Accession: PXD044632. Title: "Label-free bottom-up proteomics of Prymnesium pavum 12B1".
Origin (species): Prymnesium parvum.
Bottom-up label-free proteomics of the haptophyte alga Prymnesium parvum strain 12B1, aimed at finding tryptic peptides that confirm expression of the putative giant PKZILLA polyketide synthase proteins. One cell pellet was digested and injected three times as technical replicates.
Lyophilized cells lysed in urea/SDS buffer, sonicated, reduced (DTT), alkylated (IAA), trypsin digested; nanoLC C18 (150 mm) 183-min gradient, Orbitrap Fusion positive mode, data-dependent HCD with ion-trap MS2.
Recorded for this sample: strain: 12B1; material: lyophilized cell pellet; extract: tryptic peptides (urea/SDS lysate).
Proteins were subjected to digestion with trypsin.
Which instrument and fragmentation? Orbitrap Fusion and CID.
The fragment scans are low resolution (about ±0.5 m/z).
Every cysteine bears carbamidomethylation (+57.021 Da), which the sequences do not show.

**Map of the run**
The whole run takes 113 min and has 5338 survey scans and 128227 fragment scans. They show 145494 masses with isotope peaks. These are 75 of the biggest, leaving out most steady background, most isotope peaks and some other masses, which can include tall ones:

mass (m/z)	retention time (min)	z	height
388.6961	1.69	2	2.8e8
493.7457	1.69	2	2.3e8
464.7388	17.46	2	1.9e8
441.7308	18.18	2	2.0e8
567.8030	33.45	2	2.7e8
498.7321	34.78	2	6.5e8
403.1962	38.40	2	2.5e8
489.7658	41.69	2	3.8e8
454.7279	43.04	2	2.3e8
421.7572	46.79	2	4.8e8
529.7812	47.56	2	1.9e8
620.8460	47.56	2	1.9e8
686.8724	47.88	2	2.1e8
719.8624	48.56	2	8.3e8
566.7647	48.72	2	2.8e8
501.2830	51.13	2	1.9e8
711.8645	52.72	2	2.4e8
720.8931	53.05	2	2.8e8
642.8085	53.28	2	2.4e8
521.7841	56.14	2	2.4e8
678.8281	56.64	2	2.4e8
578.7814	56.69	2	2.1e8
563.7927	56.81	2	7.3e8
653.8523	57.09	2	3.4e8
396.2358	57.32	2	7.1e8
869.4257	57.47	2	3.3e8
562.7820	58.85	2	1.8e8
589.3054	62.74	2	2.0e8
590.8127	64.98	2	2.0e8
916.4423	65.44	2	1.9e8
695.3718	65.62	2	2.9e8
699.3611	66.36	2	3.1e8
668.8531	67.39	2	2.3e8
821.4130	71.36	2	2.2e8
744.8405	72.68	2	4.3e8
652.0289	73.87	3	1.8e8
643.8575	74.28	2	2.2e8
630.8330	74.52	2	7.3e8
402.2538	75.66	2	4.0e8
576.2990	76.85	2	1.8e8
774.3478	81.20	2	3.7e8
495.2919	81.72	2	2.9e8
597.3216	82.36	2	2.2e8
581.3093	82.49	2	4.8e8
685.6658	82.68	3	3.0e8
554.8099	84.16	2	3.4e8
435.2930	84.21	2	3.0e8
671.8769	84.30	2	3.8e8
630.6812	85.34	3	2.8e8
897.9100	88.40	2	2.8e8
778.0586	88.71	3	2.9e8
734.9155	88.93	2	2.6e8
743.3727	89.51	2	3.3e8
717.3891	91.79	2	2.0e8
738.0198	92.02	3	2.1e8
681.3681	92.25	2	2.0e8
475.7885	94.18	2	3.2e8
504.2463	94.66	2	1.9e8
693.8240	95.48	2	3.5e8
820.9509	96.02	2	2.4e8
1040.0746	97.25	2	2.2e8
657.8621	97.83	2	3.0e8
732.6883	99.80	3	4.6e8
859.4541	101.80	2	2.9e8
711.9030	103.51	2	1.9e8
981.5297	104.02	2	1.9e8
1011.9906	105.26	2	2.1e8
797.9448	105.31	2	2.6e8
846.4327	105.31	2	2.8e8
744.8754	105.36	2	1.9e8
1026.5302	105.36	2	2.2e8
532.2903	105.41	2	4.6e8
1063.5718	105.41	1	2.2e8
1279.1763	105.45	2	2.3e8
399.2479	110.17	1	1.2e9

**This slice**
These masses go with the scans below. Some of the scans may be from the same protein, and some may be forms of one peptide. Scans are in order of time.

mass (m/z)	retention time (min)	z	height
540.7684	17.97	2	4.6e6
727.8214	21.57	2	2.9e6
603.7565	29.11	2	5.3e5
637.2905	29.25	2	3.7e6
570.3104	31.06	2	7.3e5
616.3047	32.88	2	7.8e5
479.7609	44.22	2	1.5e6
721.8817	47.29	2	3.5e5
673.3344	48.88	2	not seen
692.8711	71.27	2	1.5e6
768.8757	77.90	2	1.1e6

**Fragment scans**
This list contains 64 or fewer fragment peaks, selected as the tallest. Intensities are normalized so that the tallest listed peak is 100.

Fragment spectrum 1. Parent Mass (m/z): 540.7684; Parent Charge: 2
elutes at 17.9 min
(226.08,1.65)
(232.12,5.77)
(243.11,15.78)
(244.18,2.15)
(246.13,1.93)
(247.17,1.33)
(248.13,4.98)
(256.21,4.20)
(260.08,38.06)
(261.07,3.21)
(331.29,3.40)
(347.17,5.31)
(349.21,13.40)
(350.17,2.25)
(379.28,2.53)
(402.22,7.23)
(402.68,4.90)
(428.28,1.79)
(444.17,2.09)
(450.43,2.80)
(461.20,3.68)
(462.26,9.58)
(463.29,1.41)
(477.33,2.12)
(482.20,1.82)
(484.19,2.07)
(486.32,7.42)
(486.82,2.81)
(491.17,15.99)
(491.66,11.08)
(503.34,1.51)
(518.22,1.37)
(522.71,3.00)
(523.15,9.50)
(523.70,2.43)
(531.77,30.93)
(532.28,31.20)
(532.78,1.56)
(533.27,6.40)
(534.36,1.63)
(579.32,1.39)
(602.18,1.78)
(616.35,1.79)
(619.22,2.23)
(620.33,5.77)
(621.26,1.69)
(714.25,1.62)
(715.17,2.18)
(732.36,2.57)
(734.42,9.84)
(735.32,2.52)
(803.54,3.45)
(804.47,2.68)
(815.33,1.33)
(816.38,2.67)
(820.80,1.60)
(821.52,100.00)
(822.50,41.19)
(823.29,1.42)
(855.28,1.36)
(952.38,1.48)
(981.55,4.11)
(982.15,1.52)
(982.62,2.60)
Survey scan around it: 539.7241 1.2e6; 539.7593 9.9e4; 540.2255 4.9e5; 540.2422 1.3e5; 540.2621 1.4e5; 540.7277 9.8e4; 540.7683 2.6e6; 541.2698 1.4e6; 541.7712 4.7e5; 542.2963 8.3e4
Top candidate: VCSNSALTTK
P(correct): 99%
Protein: Fibronectin type-III domain-containing protein (AB1Y20_005162, A0AB34J5E3)
Peaks accounted for:
248.13	y2
349.21	y3
462.26	y4
620.33	y6
734.42	y7
821.52	y8
981.55	y9
491.17	y9^2
260.08	b2
347.17	b3
461.20	b4
619.22	b6
732.36	b7
331.29	y3-18
243.11	b2-17
444.17	b4-17
816.38	b8-17
232.12	a2
531.77	prec-18^2
350.17	y3+i
463.29	y4+i
621.26	y6+i
735.32	y7+i
822.50	y8+i

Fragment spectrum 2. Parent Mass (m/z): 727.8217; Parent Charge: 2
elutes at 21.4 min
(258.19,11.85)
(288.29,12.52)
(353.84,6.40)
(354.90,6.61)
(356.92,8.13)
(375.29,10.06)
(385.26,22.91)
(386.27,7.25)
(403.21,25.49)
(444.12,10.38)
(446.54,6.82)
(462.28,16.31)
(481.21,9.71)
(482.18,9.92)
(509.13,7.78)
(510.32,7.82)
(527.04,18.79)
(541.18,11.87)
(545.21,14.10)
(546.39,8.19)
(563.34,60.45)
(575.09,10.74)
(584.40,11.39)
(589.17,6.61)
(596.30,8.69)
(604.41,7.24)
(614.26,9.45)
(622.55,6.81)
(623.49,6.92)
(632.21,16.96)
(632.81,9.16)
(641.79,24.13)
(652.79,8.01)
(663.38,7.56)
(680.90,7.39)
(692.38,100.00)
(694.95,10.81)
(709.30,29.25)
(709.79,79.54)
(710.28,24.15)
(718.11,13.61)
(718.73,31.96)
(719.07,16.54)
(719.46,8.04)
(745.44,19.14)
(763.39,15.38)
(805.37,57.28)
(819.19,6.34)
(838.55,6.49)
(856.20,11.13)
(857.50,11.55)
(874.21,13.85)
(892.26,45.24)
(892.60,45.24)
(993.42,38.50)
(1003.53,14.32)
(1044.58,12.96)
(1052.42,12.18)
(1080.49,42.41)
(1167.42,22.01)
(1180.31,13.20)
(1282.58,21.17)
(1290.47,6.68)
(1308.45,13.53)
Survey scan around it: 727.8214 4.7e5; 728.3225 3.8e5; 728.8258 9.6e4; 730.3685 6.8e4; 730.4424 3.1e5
Top candidate: TADSSTSLECQQK
P(correct): 99%
Protein: Fibronectin type-III domain-containing protein (AB1Y20_005162, A0AB34J5E3)
Peaks accounted for:
403.21	y3
692.38	y5
805.37	y6
892.60	y7
993.42	y8
1080.49	y9
1167.42	y10
584.40	y10^2
1282.58	y11
641.79	y11^2
288.29	b3
375.29	b4
462.28	b5
763.39	b8
1052.42	b10
1180.31	b11
1308.45	b12
258.19	y2-17
385.26	y3-18
444.12	b5-18
632.21	b7-18
745.44	b8-18
1290.47	b12-18
545.21	b6-18 or y4-18
563.34	y4 or b6
718.73	prec-18^2

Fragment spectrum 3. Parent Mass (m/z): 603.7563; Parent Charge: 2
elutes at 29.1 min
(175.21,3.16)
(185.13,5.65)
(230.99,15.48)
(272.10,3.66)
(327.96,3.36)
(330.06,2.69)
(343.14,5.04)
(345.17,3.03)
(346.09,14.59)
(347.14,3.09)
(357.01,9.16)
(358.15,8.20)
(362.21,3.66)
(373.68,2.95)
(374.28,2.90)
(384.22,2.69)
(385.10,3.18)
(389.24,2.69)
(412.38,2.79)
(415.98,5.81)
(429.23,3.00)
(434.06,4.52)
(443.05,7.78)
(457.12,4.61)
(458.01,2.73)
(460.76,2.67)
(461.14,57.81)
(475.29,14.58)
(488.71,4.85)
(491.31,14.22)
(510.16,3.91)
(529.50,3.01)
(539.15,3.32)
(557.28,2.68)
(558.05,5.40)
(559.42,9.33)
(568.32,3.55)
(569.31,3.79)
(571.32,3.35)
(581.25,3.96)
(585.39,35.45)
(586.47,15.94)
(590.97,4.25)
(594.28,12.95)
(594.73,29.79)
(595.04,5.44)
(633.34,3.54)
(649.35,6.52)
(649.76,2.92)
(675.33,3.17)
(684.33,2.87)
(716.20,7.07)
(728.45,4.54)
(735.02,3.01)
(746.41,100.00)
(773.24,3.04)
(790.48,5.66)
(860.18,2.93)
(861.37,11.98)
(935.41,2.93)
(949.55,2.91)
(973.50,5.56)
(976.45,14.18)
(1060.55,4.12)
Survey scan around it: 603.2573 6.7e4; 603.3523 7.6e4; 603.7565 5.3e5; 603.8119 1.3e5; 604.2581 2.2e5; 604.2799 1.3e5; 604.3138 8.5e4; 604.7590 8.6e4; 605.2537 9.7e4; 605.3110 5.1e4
Top candidate: DDDDPGTGSLSK
P(correct): 99%
Protein: 6-phosphofructo-2-kinase domain-containing protein (AB1Y20_020485, A0AB34JXP8)
Peaks accounted for:
491.31	y5
649.35	y7
746.41	y8
373.68	y8^2
861.37	y9
976.45	y10
488.71	y10^2
230.99	b2
346.09	b3
461.14	b4
716.20	b7
773.24	b8
973.50	b10
1060.55	b11
728.45	y8-18
443.05	b4-18
594.73	prec-18^2

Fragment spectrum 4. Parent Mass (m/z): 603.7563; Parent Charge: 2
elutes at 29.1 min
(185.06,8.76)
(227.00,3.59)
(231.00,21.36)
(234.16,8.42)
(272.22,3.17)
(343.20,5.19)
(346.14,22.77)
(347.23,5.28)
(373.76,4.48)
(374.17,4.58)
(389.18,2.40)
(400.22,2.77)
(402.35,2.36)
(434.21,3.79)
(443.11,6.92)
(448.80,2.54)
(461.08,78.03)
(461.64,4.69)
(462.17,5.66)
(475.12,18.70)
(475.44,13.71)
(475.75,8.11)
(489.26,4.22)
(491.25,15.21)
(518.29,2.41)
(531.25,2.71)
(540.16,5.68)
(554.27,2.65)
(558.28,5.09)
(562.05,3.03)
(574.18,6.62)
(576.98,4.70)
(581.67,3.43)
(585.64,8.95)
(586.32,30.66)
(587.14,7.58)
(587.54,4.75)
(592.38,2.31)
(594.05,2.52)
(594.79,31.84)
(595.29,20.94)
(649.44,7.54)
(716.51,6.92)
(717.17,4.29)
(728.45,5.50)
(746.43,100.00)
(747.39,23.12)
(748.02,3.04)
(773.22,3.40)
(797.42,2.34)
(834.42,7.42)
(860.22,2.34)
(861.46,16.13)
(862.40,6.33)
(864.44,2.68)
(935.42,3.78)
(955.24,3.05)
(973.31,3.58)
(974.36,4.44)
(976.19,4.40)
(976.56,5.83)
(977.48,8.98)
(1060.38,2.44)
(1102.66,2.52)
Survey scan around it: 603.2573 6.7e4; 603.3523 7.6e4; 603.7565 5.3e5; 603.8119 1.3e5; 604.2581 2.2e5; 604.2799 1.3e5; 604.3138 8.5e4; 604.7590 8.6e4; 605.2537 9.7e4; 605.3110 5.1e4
Same precursor as scan 3 and at about the same time. Shared peaks include scan 3's b8, b10, b11, y5, y7, y8, y9 and y10.
Top candidate: DDDDPGTGSLSK
P(correct): 99%
Protein: 6-phosphofructo-2-kinase domain-containing protein (AB1Y20_020485, A0AB34JXP8)
Peaks accounted for:
234.16	y2
434.21	y4
491.25	y5
592.38	y6
649.44	y7
746.43	y8
861.46	y9
976.56	y10
231.00	b2
346.14	b3
461.08	b4
558.28	b5
773.22	b8
860.22	b9
973.31	b10
1060.38	b11
728.45	y8-18
443.11	b4-18
540.16	b5-18
955.24	b10-18
594.79	prec-18^2
747.39	y8+i
862.40	y9+i

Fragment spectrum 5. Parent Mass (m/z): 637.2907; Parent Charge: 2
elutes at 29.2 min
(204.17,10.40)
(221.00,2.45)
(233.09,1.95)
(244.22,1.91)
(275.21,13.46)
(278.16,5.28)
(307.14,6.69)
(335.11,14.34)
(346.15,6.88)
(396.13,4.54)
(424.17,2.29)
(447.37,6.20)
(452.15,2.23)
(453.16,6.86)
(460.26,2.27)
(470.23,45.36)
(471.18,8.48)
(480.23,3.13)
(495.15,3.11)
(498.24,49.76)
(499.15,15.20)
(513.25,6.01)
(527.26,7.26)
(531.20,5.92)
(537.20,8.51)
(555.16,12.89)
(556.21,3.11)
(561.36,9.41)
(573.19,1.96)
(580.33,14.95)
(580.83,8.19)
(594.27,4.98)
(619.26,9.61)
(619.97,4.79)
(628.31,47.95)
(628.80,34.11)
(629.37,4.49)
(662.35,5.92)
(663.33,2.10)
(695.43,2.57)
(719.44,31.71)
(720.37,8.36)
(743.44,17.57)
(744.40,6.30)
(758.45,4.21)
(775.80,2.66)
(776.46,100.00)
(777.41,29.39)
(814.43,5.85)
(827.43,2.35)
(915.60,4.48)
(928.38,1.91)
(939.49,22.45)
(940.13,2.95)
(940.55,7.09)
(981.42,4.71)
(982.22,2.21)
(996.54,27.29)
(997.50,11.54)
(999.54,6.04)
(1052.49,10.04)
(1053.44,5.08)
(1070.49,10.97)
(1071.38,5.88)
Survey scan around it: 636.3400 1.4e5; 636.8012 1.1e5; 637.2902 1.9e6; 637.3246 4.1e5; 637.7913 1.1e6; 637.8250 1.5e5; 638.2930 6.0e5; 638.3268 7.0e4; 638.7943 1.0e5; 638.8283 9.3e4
Top candidate: GGYGYGGTNTAAGK
P(correct): 99%
Protein: Fibronectin type-III domain-containing protein (AB1Y20_005162, A0AB34J5E3)
Peaks accounted for:
204.17	y2
275.21	y3
346.15	y4
447.37	y5
561.36	y6
662.35	y7
719.44	y8
776.46	y9
939.49	y10
996.54	y11
580.33	y12^2
278.16	b3
335.11	b4
498.24	b5
555.16	b6
827.43	b9
928.38	b10
999.54	b11
1070.49	b12
758.45	y9-18
480.23	b5-18
537.20	b6-18
594.27	b7-18
695.43	b8-18
981.42	b11-18
1052.49	b12-18
307.14	a4
527.26	a6
470.23	y10^2 or a5
628.31	prec-18^2
499.15	b5+i
556.21	b6+i
663.33	y7+i
720.37	y8+i
777.41	y9+i
997.50	y11+i
1071.38	b12+i

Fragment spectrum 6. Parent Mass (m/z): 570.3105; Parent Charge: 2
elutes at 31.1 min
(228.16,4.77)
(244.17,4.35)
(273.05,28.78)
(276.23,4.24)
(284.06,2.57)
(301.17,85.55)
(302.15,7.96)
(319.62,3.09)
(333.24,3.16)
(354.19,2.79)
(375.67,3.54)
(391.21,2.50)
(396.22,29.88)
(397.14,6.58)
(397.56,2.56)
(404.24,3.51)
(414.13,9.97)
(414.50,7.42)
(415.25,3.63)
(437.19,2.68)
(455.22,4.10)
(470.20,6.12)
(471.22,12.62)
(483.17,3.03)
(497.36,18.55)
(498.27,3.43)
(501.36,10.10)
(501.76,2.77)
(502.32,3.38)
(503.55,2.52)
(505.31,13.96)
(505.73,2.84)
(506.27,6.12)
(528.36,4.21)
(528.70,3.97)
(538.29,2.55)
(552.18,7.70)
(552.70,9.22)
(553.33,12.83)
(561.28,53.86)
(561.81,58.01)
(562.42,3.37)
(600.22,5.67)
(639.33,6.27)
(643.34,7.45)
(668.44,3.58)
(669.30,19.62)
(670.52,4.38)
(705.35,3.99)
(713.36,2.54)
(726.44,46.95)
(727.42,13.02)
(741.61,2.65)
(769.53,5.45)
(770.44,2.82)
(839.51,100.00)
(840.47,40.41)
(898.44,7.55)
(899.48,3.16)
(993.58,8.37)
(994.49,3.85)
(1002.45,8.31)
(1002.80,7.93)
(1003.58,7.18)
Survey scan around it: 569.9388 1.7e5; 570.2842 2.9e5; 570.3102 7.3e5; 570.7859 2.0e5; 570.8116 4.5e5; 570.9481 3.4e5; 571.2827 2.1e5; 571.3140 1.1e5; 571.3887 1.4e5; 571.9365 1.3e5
Top candidate: HYLGPAPASVK
P(correct): 99%
Protein: 6-phosphofructo-2-kinase domain-containing protein (AB1Y20_020485, A0AB34JXP8)
Peaks accounted for:
333.24	y3
404.24	y4
501.36	y5
669.30	y7
726.44	y8
839.51	y9
1002.45	y10
301.17	b2
414.13	b3
471.22	b4
639.33	b6
993.58	b10
497.36	b10^2
228.16	y2-18
396.22	b3-18
273.05	a2
561.28	prec-18^2
397.14	b3-18+i
727.42	y8+i
840.47	y9+i
994.49	b10+i

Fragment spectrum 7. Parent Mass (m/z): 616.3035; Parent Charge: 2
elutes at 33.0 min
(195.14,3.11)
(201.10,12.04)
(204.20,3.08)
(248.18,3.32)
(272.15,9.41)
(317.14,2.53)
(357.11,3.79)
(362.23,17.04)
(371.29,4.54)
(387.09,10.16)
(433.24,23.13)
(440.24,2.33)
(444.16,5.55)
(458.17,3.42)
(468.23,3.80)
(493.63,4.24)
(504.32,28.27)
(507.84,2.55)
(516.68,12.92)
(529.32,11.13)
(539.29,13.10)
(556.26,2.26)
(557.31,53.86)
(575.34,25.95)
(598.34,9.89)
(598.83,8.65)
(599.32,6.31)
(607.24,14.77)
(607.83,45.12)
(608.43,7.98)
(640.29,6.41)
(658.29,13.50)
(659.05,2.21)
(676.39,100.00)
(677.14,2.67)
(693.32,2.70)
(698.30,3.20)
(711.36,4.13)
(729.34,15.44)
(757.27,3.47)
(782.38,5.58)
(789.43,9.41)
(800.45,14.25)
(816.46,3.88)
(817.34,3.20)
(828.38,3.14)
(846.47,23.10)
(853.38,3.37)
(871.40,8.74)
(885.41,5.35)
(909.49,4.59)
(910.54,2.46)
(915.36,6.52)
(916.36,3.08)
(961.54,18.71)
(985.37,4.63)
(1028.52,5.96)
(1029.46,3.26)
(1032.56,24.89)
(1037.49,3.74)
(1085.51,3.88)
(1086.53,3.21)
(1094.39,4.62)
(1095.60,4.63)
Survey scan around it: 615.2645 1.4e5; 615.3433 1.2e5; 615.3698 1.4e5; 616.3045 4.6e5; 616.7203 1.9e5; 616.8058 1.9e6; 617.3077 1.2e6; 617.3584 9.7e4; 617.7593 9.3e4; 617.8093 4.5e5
Top candidate: HGQSEYNVLGK
P(correct): 99%
Protein: 6-phosphofructo-2-kinase domain-containing protein (AB1Y20_020485, A0AB34JXP8)
Peaks accounted for:
204.20	y2
317.14	y3
693.32	y6
909.49	y8
1037.49	y9
195.14	b2
539.29	b5
816.46	b7
915.36	b8
1028.52	b9
1085.51	b10
676.39	y6-17
607.24	prec-18^2
910.54	y8+i
916.36	b8+i
1029.46	b9+i
1086.53	b10+i

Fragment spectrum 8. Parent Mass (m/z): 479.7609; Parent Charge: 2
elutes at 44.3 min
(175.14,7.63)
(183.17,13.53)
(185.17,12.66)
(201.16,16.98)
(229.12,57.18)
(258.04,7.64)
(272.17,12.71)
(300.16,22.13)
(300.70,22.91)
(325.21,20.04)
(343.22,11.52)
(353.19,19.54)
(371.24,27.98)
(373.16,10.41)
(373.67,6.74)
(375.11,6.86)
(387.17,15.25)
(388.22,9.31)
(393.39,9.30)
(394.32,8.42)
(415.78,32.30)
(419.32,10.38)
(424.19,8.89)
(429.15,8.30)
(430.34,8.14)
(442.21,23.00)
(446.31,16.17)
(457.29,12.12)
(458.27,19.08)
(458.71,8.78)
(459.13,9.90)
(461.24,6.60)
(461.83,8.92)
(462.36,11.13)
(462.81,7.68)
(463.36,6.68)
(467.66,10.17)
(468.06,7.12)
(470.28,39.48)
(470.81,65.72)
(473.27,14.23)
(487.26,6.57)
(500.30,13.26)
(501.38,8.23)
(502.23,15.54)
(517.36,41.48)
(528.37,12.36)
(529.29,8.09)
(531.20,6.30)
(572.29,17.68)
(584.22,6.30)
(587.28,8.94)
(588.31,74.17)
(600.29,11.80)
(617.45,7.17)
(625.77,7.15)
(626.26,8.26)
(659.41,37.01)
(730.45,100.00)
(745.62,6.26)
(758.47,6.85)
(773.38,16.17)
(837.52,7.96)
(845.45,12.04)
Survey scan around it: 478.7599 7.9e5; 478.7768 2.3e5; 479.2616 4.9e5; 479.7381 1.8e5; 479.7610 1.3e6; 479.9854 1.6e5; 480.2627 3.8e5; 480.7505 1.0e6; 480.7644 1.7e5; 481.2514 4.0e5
Top candidate: LDAAAAALDK
P(correct): 99%
Protein: NADP-dependent oxidoreductase domain-containing protein (AB1Y20_017260, A0AB34JLK4)
Peaks accounted for:
375.11	y3
446.31	y4
517.36	y5
588.31	y6
659.41	y7
730.45	y8
845.45	y9
229.12	b2
300.16	b3
371.24	b4
442.21	b5
584.22	b7
500.30	y5-17
353.19	b4-18
424.19	b5-18
201.16	a2
272.17	a3
343.22	a4
470.81	prec-18^2

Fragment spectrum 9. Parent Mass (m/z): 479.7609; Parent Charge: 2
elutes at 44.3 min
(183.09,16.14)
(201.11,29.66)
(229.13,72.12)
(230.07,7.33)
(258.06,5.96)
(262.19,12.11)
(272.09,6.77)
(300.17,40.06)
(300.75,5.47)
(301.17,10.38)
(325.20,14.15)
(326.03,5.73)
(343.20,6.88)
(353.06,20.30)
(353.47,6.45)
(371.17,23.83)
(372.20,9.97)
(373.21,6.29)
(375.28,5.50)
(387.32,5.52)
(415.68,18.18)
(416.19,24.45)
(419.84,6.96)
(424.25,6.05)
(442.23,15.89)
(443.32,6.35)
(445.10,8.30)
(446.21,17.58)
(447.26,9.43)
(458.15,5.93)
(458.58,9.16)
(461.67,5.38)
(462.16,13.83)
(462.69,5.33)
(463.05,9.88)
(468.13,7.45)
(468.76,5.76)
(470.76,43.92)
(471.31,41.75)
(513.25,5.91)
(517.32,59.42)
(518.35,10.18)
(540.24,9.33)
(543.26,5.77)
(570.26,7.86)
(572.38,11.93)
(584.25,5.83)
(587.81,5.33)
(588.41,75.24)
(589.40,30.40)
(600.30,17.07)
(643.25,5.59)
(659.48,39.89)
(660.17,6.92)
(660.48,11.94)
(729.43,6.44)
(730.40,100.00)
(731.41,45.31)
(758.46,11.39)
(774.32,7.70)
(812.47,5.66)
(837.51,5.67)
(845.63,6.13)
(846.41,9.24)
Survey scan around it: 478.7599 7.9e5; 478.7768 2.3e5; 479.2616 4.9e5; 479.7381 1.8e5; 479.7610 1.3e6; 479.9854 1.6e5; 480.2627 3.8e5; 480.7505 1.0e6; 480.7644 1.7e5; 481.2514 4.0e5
Same precursor as scan 8 and at about the same time. The peaks in common include scan 8's b5, b7, y3, y4, y5, y6, y7 and y8.
Top candidate: LDAAAAALDK
P(correct): 99%
Protein: NADP-dependent oxidoreductase domain-containing protein (AB1Y20_017260, A0AB34JLK4)
Peaks accounted for:
262.19	y2
375.28	y3
446.21	y4
517.32	y5
588.41	y6
659.48	y7
730.40	y8
229.13	b2
300.17	b3
371.17	b4
442.23	b5
513.25	b6
584.25	b7
812.47	b9
570.26	y6-18
424.25	b5-18
201.11	a2
272.09	a3
343.20	a4
470.76	prec-18^2
443.32	b5+i
518.35	y5+i
589.40	y6+i
731.41	y8+i

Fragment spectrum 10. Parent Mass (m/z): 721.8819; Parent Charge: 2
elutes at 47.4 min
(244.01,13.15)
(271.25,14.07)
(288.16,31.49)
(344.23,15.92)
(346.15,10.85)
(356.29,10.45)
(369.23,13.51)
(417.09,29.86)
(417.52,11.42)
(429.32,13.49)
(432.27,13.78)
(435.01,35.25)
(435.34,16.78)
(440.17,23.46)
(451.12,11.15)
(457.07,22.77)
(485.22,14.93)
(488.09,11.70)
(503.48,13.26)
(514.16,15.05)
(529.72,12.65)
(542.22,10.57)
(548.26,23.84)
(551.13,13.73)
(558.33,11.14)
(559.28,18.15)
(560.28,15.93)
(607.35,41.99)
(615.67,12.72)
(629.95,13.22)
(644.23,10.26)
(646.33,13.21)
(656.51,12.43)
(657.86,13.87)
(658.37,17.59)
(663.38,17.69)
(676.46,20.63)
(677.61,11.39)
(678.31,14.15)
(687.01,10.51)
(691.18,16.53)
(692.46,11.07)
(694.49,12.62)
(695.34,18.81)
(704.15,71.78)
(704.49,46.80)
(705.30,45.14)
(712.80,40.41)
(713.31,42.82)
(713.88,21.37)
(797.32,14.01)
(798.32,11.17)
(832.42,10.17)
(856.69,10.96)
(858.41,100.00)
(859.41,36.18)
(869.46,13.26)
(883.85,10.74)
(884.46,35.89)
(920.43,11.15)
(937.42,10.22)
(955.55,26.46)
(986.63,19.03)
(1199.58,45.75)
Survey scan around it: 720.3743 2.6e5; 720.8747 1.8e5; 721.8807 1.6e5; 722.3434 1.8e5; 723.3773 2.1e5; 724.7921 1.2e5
Top candidate: SGAQLKPDSAPFPK
P(correct): 99%
Protein: NADP-dependent oxidoreductase domain-containing protein (AB1Y20_017260, A0AB34JLK4)
Peaks accounted for:
244.01	y2
559.28	y5
646.33	y6
858.41	y8
986.63	y9
678.31	y13^2
344.23	b4
797.32	b8
884.46	b9
955.55	b10
1199.58	b12
440.17	b5-17
937.42	b10-18
429.32	a5
712.80	prec-18^2
859.41	y8+i

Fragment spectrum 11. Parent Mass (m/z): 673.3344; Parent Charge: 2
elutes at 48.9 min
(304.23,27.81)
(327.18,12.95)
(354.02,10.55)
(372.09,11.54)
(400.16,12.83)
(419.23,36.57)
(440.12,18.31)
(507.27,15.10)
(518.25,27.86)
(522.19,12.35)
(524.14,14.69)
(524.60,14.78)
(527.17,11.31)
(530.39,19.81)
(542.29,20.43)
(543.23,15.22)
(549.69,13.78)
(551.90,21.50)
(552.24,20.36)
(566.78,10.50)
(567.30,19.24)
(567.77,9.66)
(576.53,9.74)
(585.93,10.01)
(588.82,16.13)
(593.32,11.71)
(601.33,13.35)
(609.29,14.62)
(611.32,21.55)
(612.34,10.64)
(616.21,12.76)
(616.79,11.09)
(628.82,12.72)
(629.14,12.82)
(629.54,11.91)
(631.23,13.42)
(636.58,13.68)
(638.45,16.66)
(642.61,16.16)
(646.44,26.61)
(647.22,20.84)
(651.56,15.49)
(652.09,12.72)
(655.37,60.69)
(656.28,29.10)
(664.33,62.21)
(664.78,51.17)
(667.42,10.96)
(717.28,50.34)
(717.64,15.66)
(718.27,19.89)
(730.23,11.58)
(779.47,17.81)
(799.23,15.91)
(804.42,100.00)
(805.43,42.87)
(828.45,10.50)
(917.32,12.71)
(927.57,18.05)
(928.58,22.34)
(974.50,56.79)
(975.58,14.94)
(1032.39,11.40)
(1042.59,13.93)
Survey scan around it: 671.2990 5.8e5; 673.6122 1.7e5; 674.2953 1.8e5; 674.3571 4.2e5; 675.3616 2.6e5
Top candidate: GSVQGLSAQVDER
P(correct): 99%
Protein: Coiled-coil domain-containing protein 39 (AB1Y20_001990, A0AB34J9Q3)
Peaks accounted for:
304.23	y2
419.23	y3
518.25	y4
646.44	y5
717.28	y6
804.42	y7
974.50	y9
551.90	y10^2
372.09	b4
542.29	b6
828.45	b9
927.57	b10
1042.59	b11
611.32	b7-18
601.33	y11^2 or a7
664.33	prec-18^2
805.43	y7+i
975.58	y9+i

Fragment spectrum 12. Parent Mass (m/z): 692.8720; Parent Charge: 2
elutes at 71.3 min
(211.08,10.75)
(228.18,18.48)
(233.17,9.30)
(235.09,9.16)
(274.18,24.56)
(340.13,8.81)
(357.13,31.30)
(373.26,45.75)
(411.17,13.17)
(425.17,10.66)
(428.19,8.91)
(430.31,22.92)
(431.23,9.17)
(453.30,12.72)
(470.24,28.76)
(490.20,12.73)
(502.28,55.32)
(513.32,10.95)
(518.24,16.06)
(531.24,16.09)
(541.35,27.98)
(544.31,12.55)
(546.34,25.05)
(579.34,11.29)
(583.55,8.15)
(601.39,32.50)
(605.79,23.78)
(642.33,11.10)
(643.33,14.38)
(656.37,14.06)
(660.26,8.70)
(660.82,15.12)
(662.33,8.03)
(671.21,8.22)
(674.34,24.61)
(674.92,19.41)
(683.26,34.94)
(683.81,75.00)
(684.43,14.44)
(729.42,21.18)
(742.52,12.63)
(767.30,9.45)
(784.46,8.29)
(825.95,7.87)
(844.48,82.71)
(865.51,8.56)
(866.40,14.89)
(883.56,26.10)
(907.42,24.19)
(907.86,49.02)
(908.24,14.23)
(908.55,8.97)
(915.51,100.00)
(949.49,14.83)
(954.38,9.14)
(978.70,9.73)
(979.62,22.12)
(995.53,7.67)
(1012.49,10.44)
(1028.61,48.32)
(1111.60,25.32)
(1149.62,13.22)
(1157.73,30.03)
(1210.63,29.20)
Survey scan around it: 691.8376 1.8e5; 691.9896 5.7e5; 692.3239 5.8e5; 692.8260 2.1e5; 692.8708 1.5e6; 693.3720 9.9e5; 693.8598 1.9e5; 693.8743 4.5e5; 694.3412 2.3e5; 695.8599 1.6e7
Top candidate: LNELADQVEVVR
P(correct): 99%
Protein: Coiled-coil domain-containing protein 39 (AB1Y20_001990, A0AB34J9Q3)
Peaks accounted for:
274.18	y2
373.26	y3
502.28	y4
601.39	y5
729.42	y6
844.48	y7
915.51	y8
1028.61	y9
1157.73	y10
579.34	y10^2
228.18	b2
357.13	b3
470.24	b4
541.35	b5
656.37	b6
784.46	b7
883.56	b8
1012.49	b9
1111.60	b10
1210.63	b11
211.08	b2-17
340.13	b3-17
453.30	b4-17
767.30	b7-17
865.51	b8-18
866.40	b8-17
995.53	b9-17
513.32	a5
683.81	prec-18^2

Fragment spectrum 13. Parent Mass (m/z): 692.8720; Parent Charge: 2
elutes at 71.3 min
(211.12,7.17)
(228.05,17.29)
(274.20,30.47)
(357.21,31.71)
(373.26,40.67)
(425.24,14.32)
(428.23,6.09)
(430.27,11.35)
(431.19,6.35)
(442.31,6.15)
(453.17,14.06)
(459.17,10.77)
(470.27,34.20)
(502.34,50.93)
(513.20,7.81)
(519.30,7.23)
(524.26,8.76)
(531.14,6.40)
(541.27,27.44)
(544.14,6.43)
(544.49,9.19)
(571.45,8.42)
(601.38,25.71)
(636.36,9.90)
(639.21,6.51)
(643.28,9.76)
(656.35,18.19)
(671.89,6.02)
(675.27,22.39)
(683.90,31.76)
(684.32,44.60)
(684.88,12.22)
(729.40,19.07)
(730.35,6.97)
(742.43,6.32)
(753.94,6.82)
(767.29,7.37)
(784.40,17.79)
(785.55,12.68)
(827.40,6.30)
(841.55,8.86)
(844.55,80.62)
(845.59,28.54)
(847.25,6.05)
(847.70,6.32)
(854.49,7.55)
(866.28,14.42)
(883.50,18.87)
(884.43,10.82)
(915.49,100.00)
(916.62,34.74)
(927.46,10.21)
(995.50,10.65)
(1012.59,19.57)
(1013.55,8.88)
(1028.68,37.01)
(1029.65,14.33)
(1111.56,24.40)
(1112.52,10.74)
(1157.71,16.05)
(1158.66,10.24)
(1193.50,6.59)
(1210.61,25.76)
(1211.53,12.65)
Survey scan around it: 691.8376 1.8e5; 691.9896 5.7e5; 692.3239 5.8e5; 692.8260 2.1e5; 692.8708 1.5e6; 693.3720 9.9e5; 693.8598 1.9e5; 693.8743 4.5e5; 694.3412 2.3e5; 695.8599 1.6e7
The same precursor as scan 12 and at about the same time. The peaks in common include that scan's y3, y4, y5, y6, y7, y8, y9 and y10.
Top candidate: LNELADQVEVVR
P(correct): 99%
Protein: Coiled-coil domain-containing protein 39 (AB1Y20_001990, A0AB34J9Q3)
Peaks accounted for:
274.20	y2
373.26	y3
502.34	y4
601.38	y5
729.40	y6
844.55	y7
915.49	y8
1028.68	y9
1157.71	y10
636.36	y11^2
228.05	b2
357.21	b3
470.27	b4
541.27	b5
656.35	b6
784.40	b7
883.50	b8
1012.59	b9
1111.56	b10
1210.61	b11
827.40	y7-17
211.12	b2-17
453.17	b4-17
524.26	b5-17
639.21	b6-17
767.29	b7-17
995.50	b9-17
1193.50	b11-17
442.31	a4
513.20	a5
684.32	prec-18^2
730.35	y6+i
845.59	y7+i
884.43	b8+i
916.62	y8+i
1013.55	b9+i
1029.65	y9+i
1112.52	b10+i
1158.66	y10+i
1211.53	b11+i

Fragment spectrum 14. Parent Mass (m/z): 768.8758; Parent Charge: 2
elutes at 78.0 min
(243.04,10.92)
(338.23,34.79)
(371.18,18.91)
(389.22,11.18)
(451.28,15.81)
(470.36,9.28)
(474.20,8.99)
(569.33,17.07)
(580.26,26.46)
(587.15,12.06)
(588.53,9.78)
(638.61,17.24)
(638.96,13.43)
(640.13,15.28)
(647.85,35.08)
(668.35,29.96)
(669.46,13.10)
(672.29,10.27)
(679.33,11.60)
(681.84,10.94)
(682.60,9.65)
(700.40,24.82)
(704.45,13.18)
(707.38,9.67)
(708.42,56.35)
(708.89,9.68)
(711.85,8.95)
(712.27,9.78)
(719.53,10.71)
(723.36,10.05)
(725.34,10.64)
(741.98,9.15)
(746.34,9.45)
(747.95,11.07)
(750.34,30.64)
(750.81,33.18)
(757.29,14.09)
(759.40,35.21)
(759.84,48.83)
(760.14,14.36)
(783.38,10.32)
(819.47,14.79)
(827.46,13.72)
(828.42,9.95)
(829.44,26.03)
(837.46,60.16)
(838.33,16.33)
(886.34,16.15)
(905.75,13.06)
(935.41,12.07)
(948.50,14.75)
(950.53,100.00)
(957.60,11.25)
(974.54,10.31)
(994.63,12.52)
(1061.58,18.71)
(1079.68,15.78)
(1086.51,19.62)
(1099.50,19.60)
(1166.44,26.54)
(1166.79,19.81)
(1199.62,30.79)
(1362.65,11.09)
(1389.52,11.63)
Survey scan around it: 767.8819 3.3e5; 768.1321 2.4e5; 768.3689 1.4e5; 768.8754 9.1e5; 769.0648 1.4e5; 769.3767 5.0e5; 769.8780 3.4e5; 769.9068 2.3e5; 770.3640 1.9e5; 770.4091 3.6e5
Top candidate: LEQSELEQEIYR
P(correct): 99%
Protein: Coiled-coil domain-containing protein 39 (AB1Y20_001990, A0AB34J9Q3)
Peaks accounted for:
338.23	y2
451.28	y3
580.26	y4
708.42	y5
837.46	y6
950.53	y7
1079.68	y8
647.85	y10^2
243.04	b2
371.18	b3
700.40	b6
829.44	b7
957.60	b8
1086.51	b9
1199.62	b10
1362.65	b11
819.47	y6-18
1061.58	y8-18
569.33	b5-18
759.84	prec-18^2
838.33	y6+i

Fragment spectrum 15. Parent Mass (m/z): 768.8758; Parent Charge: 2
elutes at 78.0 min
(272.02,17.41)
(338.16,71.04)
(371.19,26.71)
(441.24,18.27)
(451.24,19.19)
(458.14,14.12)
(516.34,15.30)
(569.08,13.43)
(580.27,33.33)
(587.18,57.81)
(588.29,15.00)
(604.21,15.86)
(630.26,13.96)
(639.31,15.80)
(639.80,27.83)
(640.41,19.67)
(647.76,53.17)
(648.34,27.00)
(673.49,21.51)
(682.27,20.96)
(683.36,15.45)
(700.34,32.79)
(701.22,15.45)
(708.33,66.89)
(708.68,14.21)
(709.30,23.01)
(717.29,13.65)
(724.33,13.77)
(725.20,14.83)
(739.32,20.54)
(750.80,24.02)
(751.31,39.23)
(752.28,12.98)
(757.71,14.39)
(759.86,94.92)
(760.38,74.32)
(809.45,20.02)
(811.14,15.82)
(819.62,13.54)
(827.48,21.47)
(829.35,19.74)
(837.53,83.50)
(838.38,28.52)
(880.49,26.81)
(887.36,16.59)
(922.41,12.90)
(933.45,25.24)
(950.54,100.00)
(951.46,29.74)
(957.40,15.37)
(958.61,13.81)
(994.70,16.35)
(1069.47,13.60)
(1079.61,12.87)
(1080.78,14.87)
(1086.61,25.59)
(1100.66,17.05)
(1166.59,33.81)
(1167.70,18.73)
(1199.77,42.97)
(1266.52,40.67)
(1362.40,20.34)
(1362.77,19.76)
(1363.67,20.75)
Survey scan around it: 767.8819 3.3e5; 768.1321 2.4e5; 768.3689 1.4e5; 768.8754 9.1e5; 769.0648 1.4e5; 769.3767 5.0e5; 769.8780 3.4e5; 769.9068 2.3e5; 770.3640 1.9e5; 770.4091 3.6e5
The same precursor as scan 14 and at about the same time. Shared peaks include that scan's y2, y3, y4, y5, y6, y7, y8 and y10^2.
Top candidate: LEQSELEQEIYR
P(correct): 99%
Protein: Coiled-coil domain-containing protein 39 (AB1Y20_001990, A0AB34J9Q3)
Peaks accounted for:
338.16	y2
451.24	y3
580.27	y4
708.33	y5
837.53	y6
950.54	y7
1079.61	y8
1166.59	y9
647.76	y10^2
371.19	b3
458.14	b4
587.18	b5
700.34	b6
829.35	b7
957.40	b8
1086.61	b9
1199.77	b10
1362.77	b11
933.45	y7-17
441.24	b4-17
682.27	b6-18
1069.47	b9-17
759.86	prec-18^2
588.29	b5+i
701.22	b6+i
838.38	y6+i
951.46	y7+i
1167.70	y9+i
1363.67	b11+i

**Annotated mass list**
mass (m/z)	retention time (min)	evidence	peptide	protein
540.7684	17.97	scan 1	VCSNSALTTK	Fibronectin type-III domain-containing protein (A0AB34J5E3)
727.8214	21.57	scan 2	TADSSTSLECQQK	Fibronectin type-III domain-containing protein (A0AB34J5E3)
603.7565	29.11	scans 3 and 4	DDDDPGTGSLSK	6-phosphofructo-2-kinase domain-containing protein (A0AB34JXP8)
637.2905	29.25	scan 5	GGYGYGGTNTAAGK	Fibronectin type-III domain-containing protein (A0AB34J5E3)
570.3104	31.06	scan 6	HYLGPAPASVK	6-phosphofructo-2-kinase domain-containing protein (A0AB34JXP8)
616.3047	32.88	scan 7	HGQSEYNVLGK	6-phosphofructo-2-kinase domain-containing protein (A0AB34JXP8)
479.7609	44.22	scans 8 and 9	LDAAAAALDK	NADP-dependent oxidoreductase domain-containing protein (A0AB34JLK4)
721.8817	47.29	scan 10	SGAQLKPDSAPFPK	NADP-dependent oxidoreductase domain-containing protein (A0AB34JLK4)
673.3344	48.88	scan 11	GSVQGLSAQVDER	Coiled-coil domain-containing protein 39 (A0AB34J9Q3)
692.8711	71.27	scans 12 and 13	LNELADQVEVVR	Coiled-coil domain-containing protein 39 (A0AB34J9Q3)
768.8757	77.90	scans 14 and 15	LEQSELEQEIYR	Coiled-coil domain-containing protein 39 (A0AB34J9Q3)

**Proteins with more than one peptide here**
- Scans 1, 2 and 5: 3 peptides of Fibronectin type-III domain-containing protein (AB1Y20_005162, A0AB34J5E3). These scans cover residues 57-70, 331-340 and 726-738 of its 793 residues.
- Scans 3, 4, 6 and 7: 3 peptides of 6-phosphofructo-2-kinase domain-containing protein (AB1Y20_020485, A0AB34JXP8). These scans cover residues 19-30, 339-349 and 626-636 of its 651 residues.
- Scans 8, 9 and 10: 2 peptides of NADP-dependent oxidoreductase domain-containing protein (AB1Y20_017260, A0AB34JLK4). These scans cover residues 343-366 of its 378 residues.
- Scans 11, 12, 13, 14 and 15: 3 peptides of Coiled-coil domain-containing protein 39 (AB1Y20_001990, A0AB34J9Q3). These scans cover residues 319-330, 345-357 and 763-774 of its 904 residues.